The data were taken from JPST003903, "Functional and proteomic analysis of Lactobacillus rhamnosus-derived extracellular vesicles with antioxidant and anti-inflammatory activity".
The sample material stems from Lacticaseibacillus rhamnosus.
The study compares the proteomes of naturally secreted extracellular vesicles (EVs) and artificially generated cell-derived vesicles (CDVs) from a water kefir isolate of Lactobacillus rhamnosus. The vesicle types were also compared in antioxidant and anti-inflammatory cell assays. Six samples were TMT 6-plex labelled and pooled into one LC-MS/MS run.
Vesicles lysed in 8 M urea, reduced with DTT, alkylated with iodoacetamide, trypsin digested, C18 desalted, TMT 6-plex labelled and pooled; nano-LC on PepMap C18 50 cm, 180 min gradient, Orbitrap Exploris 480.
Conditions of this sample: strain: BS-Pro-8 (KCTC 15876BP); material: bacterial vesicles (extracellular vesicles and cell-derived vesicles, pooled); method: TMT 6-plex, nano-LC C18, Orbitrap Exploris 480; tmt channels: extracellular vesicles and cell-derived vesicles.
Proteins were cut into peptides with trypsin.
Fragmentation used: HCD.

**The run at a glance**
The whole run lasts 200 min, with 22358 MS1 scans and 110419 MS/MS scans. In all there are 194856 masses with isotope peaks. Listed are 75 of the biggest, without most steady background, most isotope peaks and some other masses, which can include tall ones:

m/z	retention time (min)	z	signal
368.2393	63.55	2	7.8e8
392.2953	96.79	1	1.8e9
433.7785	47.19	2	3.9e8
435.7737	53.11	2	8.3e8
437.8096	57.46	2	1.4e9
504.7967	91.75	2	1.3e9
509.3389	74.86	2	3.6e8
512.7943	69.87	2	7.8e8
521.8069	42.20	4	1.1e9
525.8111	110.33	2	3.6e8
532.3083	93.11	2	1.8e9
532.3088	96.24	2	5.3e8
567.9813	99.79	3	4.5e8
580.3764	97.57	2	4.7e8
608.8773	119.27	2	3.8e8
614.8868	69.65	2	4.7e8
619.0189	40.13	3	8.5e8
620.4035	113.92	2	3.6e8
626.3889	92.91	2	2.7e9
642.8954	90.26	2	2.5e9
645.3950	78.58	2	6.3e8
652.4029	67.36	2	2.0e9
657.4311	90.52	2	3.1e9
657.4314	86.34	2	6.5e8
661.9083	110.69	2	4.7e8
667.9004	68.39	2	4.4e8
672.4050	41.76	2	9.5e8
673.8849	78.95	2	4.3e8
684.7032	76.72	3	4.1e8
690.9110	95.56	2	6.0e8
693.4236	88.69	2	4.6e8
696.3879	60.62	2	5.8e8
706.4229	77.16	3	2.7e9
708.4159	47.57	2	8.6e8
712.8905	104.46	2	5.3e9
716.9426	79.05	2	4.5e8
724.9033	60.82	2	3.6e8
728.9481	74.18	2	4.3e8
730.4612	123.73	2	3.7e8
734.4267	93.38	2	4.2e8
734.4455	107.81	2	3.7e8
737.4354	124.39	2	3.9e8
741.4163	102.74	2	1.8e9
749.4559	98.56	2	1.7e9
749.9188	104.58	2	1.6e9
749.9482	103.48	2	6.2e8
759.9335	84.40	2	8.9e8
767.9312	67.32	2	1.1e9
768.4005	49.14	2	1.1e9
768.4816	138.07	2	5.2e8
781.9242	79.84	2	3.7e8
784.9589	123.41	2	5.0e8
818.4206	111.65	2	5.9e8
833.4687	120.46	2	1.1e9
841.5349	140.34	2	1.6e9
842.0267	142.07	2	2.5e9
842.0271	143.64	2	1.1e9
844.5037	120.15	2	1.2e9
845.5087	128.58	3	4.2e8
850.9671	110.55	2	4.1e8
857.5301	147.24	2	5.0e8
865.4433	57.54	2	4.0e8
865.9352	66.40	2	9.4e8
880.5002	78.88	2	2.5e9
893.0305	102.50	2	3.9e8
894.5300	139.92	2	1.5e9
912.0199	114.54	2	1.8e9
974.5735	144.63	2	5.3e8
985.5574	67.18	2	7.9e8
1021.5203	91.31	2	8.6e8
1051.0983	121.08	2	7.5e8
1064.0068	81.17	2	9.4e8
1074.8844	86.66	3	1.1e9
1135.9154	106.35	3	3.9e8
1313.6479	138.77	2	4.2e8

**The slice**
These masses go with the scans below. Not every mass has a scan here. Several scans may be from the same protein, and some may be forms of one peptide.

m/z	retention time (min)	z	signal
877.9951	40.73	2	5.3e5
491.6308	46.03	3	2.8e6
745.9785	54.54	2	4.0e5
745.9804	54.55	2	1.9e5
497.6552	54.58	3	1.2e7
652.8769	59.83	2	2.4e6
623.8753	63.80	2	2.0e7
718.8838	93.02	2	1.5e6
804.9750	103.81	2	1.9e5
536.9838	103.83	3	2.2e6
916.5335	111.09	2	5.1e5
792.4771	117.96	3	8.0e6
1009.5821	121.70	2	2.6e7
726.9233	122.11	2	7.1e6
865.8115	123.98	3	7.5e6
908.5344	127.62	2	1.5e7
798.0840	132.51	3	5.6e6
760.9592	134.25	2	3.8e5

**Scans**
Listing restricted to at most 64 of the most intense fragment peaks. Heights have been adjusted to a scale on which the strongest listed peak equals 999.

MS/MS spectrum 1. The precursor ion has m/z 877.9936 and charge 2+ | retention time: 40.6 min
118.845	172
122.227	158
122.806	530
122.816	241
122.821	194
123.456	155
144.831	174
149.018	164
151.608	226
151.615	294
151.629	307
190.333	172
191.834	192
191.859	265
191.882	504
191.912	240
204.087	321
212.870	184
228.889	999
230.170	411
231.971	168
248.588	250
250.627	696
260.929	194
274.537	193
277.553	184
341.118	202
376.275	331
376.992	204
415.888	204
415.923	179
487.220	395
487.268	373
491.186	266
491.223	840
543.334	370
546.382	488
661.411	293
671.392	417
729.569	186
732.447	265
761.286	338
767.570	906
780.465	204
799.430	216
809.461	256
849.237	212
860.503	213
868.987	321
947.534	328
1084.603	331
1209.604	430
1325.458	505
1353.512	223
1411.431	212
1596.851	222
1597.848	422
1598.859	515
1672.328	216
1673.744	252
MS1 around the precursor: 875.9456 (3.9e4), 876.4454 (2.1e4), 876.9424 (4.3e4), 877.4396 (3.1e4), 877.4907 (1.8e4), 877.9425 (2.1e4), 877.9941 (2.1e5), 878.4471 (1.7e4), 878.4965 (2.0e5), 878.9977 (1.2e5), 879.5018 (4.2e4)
Fragment ions:
376.275  y1 +K(tmt)
546.382  y3 +AV
661.411  y4 +D
732.447  y5 +A
860.503  y6 +Q
947.534  y7 +S
1084.603  y8 +H
543.334  b3 +(tmt)-EAL
671.392  b4 +Q
1209.604  b9
868.987  precursor-H2O^2+
230.170  cleaved tag
Possible identities: {"(tmt)-EALQHSQADAVK(tmt)": "99%"}
From: ATP synthase subunit b (atpF, A0A7X2J4N6)

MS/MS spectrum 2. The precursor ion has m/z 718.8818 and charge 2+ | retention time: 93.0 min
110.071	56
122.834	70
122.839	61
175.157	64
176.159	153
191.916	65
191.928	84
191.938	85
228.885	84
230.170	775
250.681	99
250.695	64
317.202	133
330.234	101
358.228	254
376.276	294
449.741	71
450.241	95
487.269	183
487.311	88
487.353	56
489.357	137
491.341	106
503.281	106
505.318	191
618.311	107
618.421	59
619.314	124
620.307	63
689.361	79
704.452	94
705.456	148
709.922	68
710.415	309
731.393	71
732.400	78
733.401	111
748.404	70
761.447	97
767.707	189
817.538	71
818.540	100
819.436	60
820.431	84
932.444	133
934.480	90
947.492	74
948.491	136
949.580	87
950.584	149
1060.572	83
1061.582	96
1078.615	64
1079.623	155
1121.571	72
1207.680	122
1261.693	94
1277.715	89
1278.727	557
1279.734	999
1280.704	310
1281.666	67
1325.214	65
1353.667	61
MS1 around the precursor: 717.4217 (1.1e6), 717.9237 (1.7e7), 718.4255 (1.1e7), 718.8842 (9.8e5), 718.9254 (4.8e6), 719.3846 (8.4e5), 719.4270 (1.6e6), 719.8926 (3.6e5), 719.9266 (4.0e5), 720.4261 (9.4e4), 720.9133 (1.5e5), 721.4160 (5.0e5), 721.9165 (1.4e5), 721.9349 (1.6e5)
Fragment ions:
376.276  y1 +K(tmt)
505.318  y2 +E
748.404  y4 +QD
934.480  y5 +W
317.202  b1 +(tmt)-S
503.281  b2 +W
689.361  b3 +W
932.444  b5 +QD
487.311  y2-H2O
230.170  cleaved tag
Possible identities: {"(tmt)-SWWQDEK(tmt)": "90%"}
From: dTDP-glucose 4,6-dehydratase (rmlB, Q58Z33)
Further peaks fit a co-eluting peptide: (tmt)-QEMLSQLK(tmt) (2+), giving b2 487.269, y2 489.357, b3 618.311, y4 704.452, b4 731.393, y5 817.538

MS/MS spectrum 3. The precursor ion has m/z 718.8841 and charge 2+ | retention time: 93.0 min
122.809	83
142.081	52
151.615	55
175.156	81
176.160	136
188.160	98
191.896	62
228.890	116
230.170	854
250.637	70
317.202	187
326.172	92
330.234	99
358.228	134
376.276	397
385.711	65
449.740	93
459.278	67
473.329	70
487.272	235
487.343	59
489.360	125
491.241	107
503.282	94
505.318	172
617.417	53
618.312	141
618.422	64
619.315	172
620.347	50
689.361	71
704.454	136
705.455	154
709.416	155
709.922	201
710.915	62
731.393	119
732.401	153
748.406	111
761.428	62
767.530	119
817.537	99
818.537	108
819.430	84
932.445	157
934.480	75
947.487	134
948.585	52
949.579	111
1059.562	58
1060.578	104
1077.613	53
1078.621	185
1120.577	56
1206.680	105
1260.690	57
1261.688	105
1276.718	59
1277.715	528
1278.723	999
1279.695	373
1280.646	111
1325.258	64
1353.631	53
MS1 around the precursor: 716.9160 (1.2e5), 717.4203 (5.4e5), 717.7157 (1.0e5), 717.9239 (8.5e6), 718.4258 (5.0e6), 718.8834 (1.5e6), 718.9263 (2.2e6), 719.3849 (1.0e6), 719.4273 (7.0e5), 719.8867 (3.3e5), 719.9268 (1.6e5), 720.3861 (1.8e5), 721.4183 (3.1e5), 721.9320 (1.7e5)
The same precursor as scan 2 and at about the same time. Shared peaks include that scan's b1, b2, b3, b5, y1, y2, y4 and y5.
Fragment ions:
376.276  y1 +K(tmt)
505.318  y2 +E
620.347  y3 +D
748.406  y4 +Q
934.480  y5 +W
317.202  b1 +(tmt)-S
503.282  b2 +W
689.361  b3 +W
932.445  b5 +QD
230.170  cleaved tag
Possible identities: {"(tmt)-SWWQDEK(tmt)": "90%"}
From: dTDP-glucose 4,6-dehydratase (rmlB, Q58Z33)
Further peaks fit a co-eluting peptide: (tmt)-QEMLSQLK(tmt) (2+), giving b2 487.272, y2 489.360, y3 617.417, b3 618.312, y4 704.454, b4 731.393, y5 817.537, y7 1077.613

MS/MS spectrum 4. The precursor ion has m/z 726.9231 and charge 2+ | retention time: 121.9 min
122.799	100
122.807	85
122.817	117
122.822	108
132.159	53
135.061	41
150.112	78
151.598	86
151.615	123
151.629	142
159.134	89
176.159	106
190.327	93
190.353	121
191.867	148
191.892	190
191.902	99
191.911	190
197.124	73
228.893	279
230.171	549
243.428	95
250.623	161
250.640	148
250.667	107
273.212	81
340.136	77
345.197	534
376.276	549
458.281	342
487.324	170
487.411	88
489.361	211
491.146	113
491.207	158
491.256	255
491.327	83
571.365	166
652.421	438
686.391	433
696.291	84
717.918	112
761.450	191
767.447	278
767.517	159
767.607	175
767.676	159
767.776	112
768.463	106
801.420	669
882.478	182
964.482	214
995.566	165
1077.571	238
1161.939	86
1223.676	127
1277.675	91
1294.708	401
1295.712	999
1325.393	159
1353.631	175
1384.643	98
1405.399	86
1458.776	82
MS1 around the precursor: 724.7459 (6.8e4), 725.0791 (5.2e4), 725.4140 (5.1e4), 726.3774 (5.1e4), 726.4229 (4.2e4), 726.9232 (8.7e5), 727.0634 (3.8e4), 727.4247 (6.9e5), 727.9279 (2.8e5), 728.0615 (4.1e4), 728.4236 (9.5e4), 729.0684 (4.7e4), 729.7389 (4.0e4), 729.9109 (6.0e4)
Fragment ions:
376.276  y1 +K(tmt)
489.361  y2 +I
652.421  y3 +Y
767.447  y4 +D
882.478  y5 +D
995.566  y6 +I
345.197  b1 +(tmt)-D
458.281  b2 +L
571.365  b3 +I
686.391  b4 +D
801.420  b5 +D
964.482  b6 +Y
1077.571  b7 +I
717.918  precursor-H2O^2+
230.171  cleaved tag
Possible identities: {"(tmt)-DLIDDYIK(tmt)": "99%"}
From: ATP synthase subunit b (atpF, A0A7X2J4N6)

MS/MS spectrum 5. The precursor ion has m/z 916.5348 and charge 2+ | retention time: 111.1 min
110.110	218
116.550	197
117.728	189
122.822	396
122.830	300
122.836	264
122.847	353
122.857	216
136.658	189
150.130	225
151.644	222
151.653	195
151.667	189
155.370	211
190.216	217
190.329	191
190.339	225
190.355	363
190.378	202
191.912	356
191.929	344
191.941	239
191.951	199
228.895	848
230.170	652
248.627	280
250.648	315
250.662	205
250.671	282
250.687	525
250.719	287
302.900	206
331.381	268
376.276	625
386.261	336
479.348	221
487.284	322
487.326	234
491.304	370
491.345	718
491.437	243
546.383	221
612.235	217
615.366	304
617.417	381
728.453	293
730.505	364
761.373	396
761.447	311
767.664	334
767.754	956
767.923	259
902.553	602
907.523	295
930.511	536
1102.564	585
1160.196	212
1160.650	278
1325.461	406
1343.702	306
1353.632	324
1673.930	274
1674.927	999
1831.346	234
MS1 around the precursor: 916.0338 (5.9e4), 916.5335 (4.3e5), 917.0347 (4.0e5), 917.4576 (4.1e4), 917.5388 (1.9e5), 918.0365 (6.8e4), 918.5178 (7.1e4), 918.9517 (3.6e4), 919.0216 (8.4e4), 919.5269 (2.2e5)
Fragment ions:
376.276  y1 +K(tmt)
546.383  y3 +GL
617.417  y4 +A
730.505  y5 +I
902.553  y7 +GD
386.261  b2 +(tmt)-GV
615.366  b4 +TQ
728.453  b5 +L
930.511  b7 +SD
1102.564  b9 +GD
1343.702  b12 +IAG
907.523  precursor-H2O^2+
230.170  cleaved tag
Possible identities: {"(tmt)-GVTQLSDGDIAGLK(tmt)": "99%"}
From: Peptidase M10 (CYJ91_09085, A0AAP8LVX9)

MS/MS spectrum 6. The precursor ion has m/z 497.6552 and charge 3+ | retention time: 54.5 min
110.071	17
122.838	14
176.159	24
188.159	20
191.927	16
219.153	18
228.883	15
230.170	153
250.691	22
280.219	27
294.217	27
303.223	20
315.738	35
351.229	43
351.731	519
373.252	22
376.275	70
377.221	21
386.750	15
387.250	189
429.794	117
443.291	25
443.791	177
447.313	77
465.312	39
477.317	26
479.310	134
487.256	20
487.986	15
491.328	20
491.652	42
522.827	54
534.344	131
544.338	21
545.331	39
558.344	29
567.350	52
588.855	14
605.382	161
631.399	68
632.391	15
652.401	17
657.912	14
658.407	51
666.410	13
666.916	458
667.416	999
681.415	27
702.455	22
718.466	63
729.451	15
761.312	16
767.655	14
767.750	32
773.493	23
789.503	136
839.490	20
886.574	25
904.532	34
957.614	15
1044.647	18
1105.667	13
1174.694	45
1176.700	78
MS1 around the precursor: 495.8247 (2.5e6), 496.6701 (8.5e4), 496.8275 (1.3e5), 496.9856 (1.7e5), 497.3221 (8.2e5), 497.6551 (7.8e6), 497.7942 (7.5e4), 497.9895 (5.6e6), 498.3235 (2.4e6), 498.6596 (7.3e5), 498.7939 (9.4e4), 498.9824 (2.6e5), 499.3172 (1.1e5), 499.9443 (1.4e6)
Fragment ions:
376.275  y1 +K(tmt)
447.313  y2 +A
534.344  y3 +S
605.382  y4 +A
718.466  y5 +L
789.503  y6 +A
904.532  y7 +D
294.217  b1^2+ +(tmt)-K(tmt)
702.455  b2 +D
351.731  b2^2+
773.493  b3 +A
387.250  b3^2+
886.574  b4 +L
443.791  b4^2+
957.614  b5 +A
479.310  b5^2+
1044.647  b6 +S
522.827  b6^2+
558.344  b7^2+ +A
491.652  precursor-H2O^3+
230.170  cleaved tag
Possible identities: {"(tmt)-K(tmt)DALASAK(tmt)": "99%"}
From: ATP synthase subunit b (atpF, A0A7X2J4N6)

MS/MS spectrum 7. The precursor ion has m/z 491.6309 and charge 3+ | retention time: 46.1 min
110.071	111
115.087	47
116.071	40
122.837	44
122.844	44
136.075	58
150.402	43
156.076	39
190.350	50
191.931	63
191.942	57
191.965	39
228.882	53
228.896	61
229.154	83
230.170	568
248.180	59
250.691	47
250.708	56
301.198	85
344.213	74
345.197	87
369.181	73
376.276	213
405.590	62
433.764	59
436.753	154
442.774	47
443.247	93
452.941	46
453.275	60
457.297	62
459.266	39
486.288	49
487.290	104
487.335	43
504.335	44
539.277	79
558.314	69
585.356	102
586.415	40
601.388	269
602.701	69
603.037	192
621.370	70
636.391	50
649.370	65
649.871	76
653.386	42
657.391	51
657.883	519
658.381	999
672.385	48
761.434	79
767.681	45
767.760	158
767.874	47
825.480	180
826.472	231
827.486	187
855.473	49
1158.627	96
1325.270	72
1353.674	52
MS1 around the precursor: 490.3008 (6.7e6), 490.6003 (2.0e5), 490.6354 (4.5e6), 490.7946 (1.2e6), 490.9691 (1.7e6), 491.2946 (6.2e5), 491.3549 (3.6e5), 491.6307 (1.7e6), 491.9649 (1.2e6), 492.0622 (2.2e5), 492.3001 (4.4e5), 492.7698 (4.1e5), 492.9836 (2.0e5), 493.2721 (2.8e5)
Fragment ions:
376.276  y1 +K(tmt)
504.335  y3 +GA
601.388  y4 +P
301.198  y4^2+
344.213  b1 +(tmt)-N
457.297  b2 +L
585.356  b3 +Q
436.753  b5^2+ +MR
855.473  b5-NH3
230.170  cleaved tag
Possible identities: {"(tmt)-NLQMRPGAK(tmt)": "99%"}
From: ATP synthase subunit a (atpB, A0AAP8J3F4)

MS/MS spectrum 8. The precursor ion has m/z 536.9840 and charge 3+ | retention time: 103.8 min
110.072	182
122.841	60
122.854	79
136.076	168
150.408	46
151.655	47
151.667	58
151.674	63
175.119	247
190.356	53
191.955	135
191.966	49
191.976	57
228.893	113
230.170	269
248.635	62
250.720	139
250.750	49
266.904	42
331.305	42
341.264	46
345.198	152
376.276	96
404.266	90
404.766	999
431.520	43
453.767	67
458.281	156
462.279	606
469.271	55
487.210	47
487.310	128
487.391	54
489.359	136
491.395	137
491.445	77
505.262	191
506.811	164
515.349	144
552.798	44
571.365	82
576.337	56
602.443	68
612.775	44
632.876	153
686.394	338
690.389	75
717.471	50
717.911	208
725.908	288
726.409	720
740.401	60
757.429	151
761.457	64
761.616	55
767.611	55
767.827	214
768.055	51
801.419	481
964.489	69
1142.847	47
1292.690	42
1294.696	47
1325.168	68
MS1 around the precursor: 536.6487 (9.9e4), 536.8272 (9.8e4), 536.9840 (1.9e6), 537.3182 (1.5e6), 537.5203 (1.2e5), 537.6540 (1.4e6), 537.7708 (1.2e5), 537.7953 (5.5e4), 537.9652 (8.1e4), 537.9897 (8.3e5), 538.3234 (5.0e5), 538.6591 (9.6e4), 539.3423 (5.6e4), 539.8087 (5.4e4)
Compared with scan 4, this peptide measures about 156.10 Da heavier. The peaks in common include scan 4's b1, b2, b3, b4, b5 and b6.
Fragment ions:
175.119  y1 +R
404.766  y4^2+ +YIK(tmt)
462.279  y5^2+ +D
576.337  y7^2+ +ID
632.876  y8^2+ +L
345.198  b1 +(tmt)-D
458.281  b2 +L
571.365  b3 +I
686.394  b4 +D
801.419  b5 +D
964.489  b6 +Y
717.911  b8^2+ +IK(tmt)
515.349  y2-NH3
453.767  y5-NH3^2+
136.076  imm Y
230.170  cleaved tag
Possible identities: {"(tmt)-DLIDDYIK(tmt)R": "99%"}
From: ATP synthase subunit b (atpF, A0A7X2J4N6)

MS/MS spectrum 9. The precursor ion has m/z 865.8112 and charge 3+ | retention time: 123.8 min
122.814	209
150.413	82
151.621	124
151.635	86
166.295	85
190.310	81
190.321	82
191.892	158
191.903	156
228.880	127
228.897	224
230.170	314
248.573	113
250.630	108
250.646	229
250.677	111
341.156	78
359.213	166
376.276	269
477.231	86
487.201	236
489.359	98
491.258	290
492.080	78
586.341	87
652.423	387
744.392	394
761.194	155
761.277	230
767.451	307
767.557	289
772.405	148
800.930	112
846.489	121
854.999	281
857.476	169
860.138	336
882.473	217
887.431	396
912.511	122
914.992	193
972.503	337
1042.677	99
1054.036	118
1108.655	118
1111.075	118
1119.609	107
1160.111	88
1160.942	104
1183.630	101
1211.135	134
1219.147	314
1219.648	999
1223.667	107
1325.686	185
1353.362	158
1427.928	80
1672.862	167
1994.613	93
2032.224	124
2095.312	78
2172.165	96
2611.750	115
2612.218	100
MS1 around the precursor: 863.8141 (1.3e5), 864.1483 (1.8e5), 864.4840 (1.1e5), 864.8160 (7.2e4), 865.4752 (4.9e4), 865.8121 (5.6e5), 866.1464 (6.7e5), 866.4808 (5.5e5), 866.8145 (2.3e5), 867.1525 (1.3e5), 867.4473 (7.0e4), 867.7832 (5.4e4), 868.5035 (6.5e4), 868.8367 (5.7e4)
Relative to scan 4, this peptide measures about 1142.58 Da heavier. Recurring here: that scan's y1, y2, y3, y4 and y5.
Fragment ions:
376.276  y1 +K(tmt)
489.359  y2 +I
652.423  y3 +Y
767.451  y4 +D
882.473  y5 +D
1108.655  y7 +LI
1223.667  y8 +D
854.999  y10^2+ +QK(tmt)
912.511  y11^2+ +D
359.213  b1 +(tmt)-E
586.341  b3 +LN
772.405  b5 +AD
887.431  b6 +D
744.392  b9^2+ +QK(tmt)D
800.930  b10^2+ +L
857.476  b11^2+ +I
914.992  b12^2+ +D
972.503  b13^2+ +D
1054.036  b14^2+ +Y
846.489  y10-NH3^2+
860.138  precursor-NH3^3+
230.170  cleaved tag
Possible identities: {"(tmt)-ELNADDQK(tmt)DLIDDYIK(tmt)": "99%"}
From: ATP synthase subunit b (atpF, A0A7X2J4N6)

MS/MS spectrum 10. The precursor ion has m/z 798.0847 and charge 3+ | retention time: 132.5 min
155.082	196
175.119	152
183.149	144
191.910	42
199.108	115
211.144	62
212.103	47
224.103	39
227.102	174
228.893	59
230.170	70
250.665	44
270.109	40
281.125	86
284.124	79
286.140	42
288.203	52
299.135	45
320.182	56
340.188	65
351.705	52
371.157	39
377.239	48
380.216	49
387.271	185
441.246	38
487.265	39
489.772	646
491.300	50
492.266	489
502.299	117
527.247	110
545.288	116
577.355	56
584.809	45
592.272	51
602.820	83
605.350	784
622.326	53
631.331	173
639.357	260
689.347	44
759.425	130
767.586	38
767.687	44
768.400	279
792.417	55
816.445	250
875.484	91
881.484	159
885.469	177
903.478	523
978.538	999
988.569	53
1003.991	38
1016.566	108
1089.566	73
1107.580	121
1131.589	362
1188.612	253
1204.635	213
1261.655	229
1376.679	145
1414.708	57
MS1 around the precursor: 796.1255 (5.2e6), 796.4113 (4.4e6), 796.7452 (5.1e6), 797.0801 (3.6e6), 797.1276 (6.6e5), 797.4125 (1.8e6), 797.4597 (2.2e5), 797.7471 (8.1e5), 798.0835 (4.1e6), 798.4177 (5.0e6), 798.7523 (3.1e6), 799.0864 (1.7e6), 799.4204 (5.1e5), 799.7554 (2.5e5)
Fragment ions:
175.119  y1 +R
288.203  y2 +L
387.271  y3 +V
502.299  y4 +D
639.357  y5 +H
320.182  y5^2+
768.400  y6 +E
881.484  y7 +L
441.246  y7^2+
978.538  y8 +P
489.772  y8^2+
1107.580  y9 +E
1204.635  y10 +P
602.820  y10^2+
1261.655  y11 +G
631.331  y11^2+
1376.679  y12 +D
377.239  b1 +(tmt)-F
492.266  b2 +D
605.350  b3 +L
759.425  b5 +PG
816.445  b6 +G
903.478  b7 +S
1016.566  b8 +L
1131.589  b9 +D
1188.612  b10 +G
1414.708  b12 +PE
622.326  y5-NH3
1089.566  y9-H2O
545.288  y9-H2O^2+
885.469  b7-H2O
577.355  a3
875.484  a7
988.569  a8
155.082  internal PG
183.149  internal LP-CO
199.108  internal PE-CO
211.144  internal LP
212.103  internal PGG
227.102  internal PE
270.109  internal DGP
284.124  internal GPE
286.140  internal LDG
299.135  internal PGGS
340.188  internal EPL
527.247  internal PGGSLD
592.272  internal PLEHD
230.170  cleaved tag
Possible identities: {"(tmt)-FDLPGGSLDGPEPLEHDVLR": "99%"}
From: Nudix hydrolase domain-containing protein (LRLFYP97_00264, A0A6N3CV83)

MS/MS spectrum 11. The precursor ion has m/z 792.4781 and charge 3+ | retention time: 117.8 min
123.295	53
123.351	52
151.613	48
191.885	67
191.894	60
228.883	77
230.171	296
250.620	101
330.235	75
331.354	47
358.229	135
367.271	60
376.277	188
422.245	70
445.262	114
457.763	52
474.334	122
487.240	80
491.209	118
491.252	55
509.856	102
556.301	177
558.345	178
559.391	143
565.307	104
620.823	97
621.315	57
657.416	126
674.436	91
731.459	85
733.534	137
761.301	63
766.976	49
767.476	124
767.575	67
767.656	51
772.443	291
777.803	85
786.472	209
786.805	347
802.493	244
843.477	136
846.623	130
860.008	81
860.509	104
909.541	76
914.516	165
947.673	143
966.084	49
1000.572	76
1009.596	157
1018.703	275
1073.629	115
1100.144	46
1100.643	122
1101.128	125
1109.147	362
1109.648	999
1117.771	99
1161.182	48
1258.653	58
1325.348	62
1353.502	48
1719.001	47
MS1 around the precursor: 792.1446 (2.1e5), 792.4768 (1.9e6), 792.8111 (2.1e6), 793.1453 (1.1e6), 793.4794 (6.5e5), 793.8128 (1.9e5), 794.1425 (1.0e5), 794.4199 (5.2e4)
Fragment ions:
376.277  y1 +K(tmt)
733.534  y2 +K(tmt)
367.271  y2^2+
846.623  y3 +L
947.673  y4 +T
474.334  y4^2+
1018.703  y5 +A
509.856  y5^2+
1117.771  y6 +V
559.391  y6^2+
674.436  y8^2+ +TE
731.459  y9^2+ +N
766.976  y10^2+ +A
802.493  y11^2+ +A
1719.001  y12 +D
860.008  y12^2+
909.541  y13^2+ +V
966.084  y14^2+ +L
1009.596  y15^2+ +S
358.229  b1 +(tmt)-Q
445.262  b2 +S
558.345  b3 +L
657.416  b4 +V
772.443  b5 +D
843.477  b6 +A
914.516  b7 +A
1258.653  b10 +NTE
1000.572  b15^2+
330.235  a1
786.472  precursor-H2O^3+
786.805  precursor-NH3^3+
230.171  cleaved tag
860.509  y12^2+ iso1
Possible identities: {"(tmt)-QSLVDAANTEVATLK(tmt)K(tmt)": "99%"}
From: ATP synthase subunit b (atpF, A0A7X2J4N6)

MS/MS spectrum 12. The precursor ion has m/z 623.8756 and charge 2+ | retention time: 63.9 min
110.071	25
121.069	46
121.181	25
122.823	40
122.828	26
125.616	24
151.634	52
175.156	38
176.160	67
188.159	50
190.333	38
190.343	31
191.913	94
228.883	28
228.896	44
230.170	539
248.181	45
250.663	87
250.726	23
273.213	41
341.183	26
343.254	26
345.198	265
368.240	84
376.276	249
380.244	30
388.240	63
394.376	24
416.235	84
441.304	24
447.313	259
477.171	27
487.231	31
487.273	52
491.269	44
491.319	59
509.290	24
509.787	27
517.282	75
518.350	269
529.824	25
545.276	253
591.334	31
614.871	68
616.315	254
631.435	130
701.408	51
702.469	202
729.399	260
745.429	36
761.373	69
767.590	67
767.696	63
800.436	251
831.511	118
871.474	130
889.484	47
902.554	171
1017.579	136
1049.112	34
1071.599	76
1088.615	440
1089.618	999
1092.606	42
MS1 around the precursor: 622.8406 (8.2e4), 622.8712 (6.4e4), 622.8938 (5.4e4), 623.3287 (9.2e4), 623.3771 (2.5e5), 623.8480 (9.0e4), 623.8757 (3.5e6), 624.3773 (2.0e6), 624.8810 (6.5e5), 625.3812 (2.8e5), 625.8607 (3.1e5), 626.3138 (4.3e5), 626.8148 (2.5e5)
Fragment ions:
376.276  y1 +K(tmt)
447.313  y2 +A
518.350  y3 +A
631.435  y4 +L
702.469  y5 +A
831.511  y6 +E
902.554  y7 +A
345.198  b1 +(tmt)-D
416.235  b2 +A
545.276  b3 +E
616.315  b4 +A
729.399  b5 +L
800.436  b6 +A
871.474  b7 +A
388.240  a2
517.282  a3
701.408  a5
614.871  precursor-H2O^2+
230.170  cleaved tag
Possible identities: {"(tmt)-DAEALAAK(tmt)": "99%"}
From: ATP synthase subunit b (atpF, A0A7X2J4N6)

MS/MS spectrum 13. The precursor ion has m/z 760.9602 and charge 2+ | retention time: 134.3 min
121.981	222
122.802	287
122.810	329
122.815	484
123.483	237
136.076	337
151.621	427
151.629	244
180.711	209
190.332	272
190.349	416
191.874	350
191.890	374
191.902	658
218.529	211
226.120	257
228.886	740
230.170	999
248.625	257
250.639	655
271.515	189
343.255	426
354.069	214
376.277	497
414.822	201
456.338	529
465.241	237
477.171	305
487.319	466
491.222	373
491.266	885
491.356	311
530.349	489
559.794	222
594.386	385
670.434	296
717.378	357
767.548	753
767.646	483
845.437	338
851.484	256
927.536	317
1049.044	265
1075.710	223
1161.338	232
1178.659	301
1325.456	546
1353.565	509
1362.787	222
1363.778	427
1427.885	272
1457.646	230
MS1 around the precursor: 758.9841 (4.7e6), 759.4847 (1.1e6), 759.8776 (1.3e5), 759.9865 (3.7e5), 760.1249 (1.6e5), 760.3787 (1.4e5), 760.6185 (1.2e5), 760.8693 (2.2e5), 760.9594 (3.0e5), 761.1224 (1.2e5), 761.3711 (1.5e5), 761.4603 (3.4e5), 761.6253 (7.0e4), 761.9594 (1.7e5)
Fragment ions:
376.277  y1 +K(tmt)
594.386  y3 +FA
851.484  y6 +AAD
1178.659  y9 +LVD
343.255  b1 +(tmt)-I
456.338  b2 +L
670.434  b4 +VD
927.536  b7 +AAD
230.170  cleaved tag
Possible identities: {"(tmt)-ILVDAADFAK(tmt)": "98%"}
From: ABC transporter permease (CYJ91_05760, A0AAP8LW98)

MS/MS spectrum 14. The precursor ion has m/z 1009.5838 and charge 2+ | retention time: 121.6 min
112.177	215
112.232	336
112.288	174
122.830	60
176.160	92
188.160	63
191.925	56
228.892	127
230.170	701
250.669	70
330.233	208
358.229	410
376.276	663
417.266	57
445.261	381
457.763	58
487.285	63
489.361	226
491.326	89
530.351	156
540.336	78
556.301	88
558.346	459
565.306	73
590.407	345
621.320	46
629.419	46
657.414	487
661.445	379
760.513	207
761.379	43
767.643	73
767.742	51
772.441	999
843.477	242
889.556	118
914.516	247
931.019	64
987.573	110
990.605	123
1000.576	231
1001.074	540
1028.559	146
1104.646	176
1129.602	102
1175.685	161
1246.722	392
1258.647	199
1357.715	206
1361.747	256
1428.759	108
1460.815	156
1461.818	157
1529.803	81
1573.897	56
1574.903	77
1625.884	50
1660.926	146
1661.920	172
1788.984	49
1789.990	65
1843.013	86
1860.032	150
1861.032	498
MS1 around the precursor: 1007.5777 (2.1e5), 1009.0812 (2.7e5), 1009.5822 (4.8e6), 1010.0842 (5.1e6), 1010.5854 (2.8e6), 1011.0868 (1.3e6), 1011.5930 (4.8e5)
Compared with scan 11, the neutral mass is about 357.26 Da lighter. The peaks in common include scan 11's b2, b3, b4, b5, b6, b7, b10 and y1. Shifted by that mass: that scan's y3 to 489.361 (y2 here), y4 to 590.407 (y3 here), y5 to 661.445 (y4 here), y6 to 760.513 (y5 here), y12 to 1361.747 (y11 here).
Fragment ions:
376.276  y1 +K(tmt)
489.361  y2 +L
590.407  y3 +T
661.445  y4 +A
760.513  y5 +V
889.556  y6 +E
990.605  y7 +T
1104.646  y8 +N
1175.685  y9 +A
1246.722  y10 +A
1361.747  y11 +D
1460.815  y12 +V
1573.897  y13 +L
1660.926  y14 +S
358.229  b1 +(tmt)-Q
445.261  b2 +S
558.346  b3 +L
657.414  b4 +V
772.441  b5 +D
843.477  b6 +A
914.516  b7 +A
1028.559  b8 +N
1129.602  b9 +T
1258.647  b10 +E
1357.715  b11 +V
1428.759  b12 +A
1529.803  b13 +T
540.336  b3-H2O
330.233  a1
417.266  a2
530.351  a3
629.419  a4
1000.576  precursor-H2O^2+
1001.074  precursor-NH3^2+
230.170  cleaved tag
1461.818  y12 iso1
1574.903  y13 iso1
1661.920  y14 iso1
Possible identities: {"(tmt)-QSLVDAANTEVATLK(tmt)": "99%"}
From: ATP synthase subunit b (atpF, A0A7X2J4N6)

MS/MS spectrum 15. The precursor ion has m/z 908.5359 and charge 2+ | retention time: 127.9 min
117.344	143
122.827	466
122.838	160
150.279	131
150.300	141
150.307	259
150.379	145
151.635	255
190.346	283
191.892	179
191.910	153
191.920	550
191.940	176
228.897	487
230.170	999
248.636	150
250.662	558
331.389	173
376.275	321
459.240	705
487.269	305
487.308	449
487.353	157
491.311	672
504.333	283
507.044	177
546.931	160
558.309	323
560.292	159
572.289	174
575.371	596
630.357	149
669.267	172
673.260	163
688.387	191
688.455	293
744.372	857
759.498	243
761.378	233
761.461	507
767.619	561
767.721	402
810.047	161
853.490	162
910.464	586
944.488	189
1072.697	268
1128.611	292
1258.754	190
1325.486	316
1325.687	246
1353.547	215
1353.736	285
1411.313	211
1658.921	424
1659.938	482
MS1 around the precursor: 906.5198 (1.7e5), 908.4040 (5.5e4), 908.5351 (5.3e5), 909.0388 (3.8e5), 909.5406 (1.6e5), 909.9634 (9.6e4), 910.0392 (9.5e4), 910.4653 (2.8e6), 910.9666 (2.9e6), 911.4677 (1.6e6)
Fragment ions:
376.275  y1 +K(tmt)
504.333  y2 +Q
575.371  y3 +A
688.455  y4 +I
759.498  y5 +A
1072.697  y8 +LSL
1258.754  y10 +AD
459.240  b2 +(tmt)-ND
558.309  b3 +V
744.372  b5 +AD
944.488  b7 +LS
1128.611  b9 +LA
487.308  y2-NH3
230.170  cleaved tag
Possible identities: {"(tmt)-NDVADLSLAIAQK(tmt)": "99%"}
From: ATP synthase subunit b (atpF, A0A7X2J4N6)

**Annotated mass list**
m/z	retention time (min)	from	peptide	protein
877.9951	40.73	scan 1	(tmt)-EALQHSQADAVK(tmt)	atpF
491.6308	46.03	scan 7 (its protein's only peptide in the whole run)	(tmt)-NLQMRPGAK(tmt)	atpB (rests on one peptide)
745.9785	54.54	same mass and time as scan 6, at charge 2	(tmt)-K(tmt)DALASAK(tmt)	atpF
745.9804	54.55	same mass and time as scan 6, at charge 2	(tmt)-K(tmt)DALASAK(tmt)	atpF
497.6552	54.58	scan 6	(tmt)-K(tmt)DALASAK(tmt)	atpF
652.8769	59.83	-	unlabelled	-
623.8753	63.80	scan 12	(tmt)-DAEALAAK(tmt)	atpF
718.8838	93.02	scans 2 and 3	(tmt)-SWWQDEK(tmt)	rmlB
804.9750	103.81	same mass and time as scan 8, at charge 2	(tmt)-DLIDDYIK(tmt)R	atpF
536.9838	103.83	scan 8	(tmt)-DLIDDYIK(tmt)R	atpF
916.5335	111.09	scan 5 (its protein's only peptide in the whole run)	(tmt)-GVTQLSDGDIAGLK(tmt)	Peptidase M10 (A0AAP8LVX9) (rests on one peptide)
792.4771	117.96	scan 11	(tmt)-QSLVDAANTEVATLK(tmt)K(tmt)	atpF
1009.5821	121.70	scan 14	(tmt)-QSLVDAANTEVATLK(tmt)	atpF
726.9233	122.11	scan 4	(tmt)-DLIDDYIK(tmt)	atpF
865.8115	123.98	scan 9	(tmt)-ELNADDQK(tmt)DLIDDYIK(tmt)	atpF
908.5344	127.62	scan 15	(tmt)-NDVADLSLAIAQK(tmt)	atpF
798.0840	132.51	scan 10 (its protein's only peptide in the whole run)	(tmt)-FDLPGGSLDGPEPLEHDVLR	Nudix hydrolase domain-containing protein (A0A6N3CV83) (rests on one peptide)
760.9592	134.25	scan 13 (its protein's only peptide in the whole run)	(tmt)-ILVDAADFAK(tmt)	ABC transporter permease (A0AAP8LW98) (rests on one peptide)

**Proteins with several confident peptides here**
- Scans 1, 4, 6, 8, 9, 11, 12, 14 and 15: 9 peptides of ATP synthase subunit b (atpF, A0A7X2J4N6). These scans cover residues 52-59, 62-73, 87-102, 113-133 and 138-154 of its 162 residues.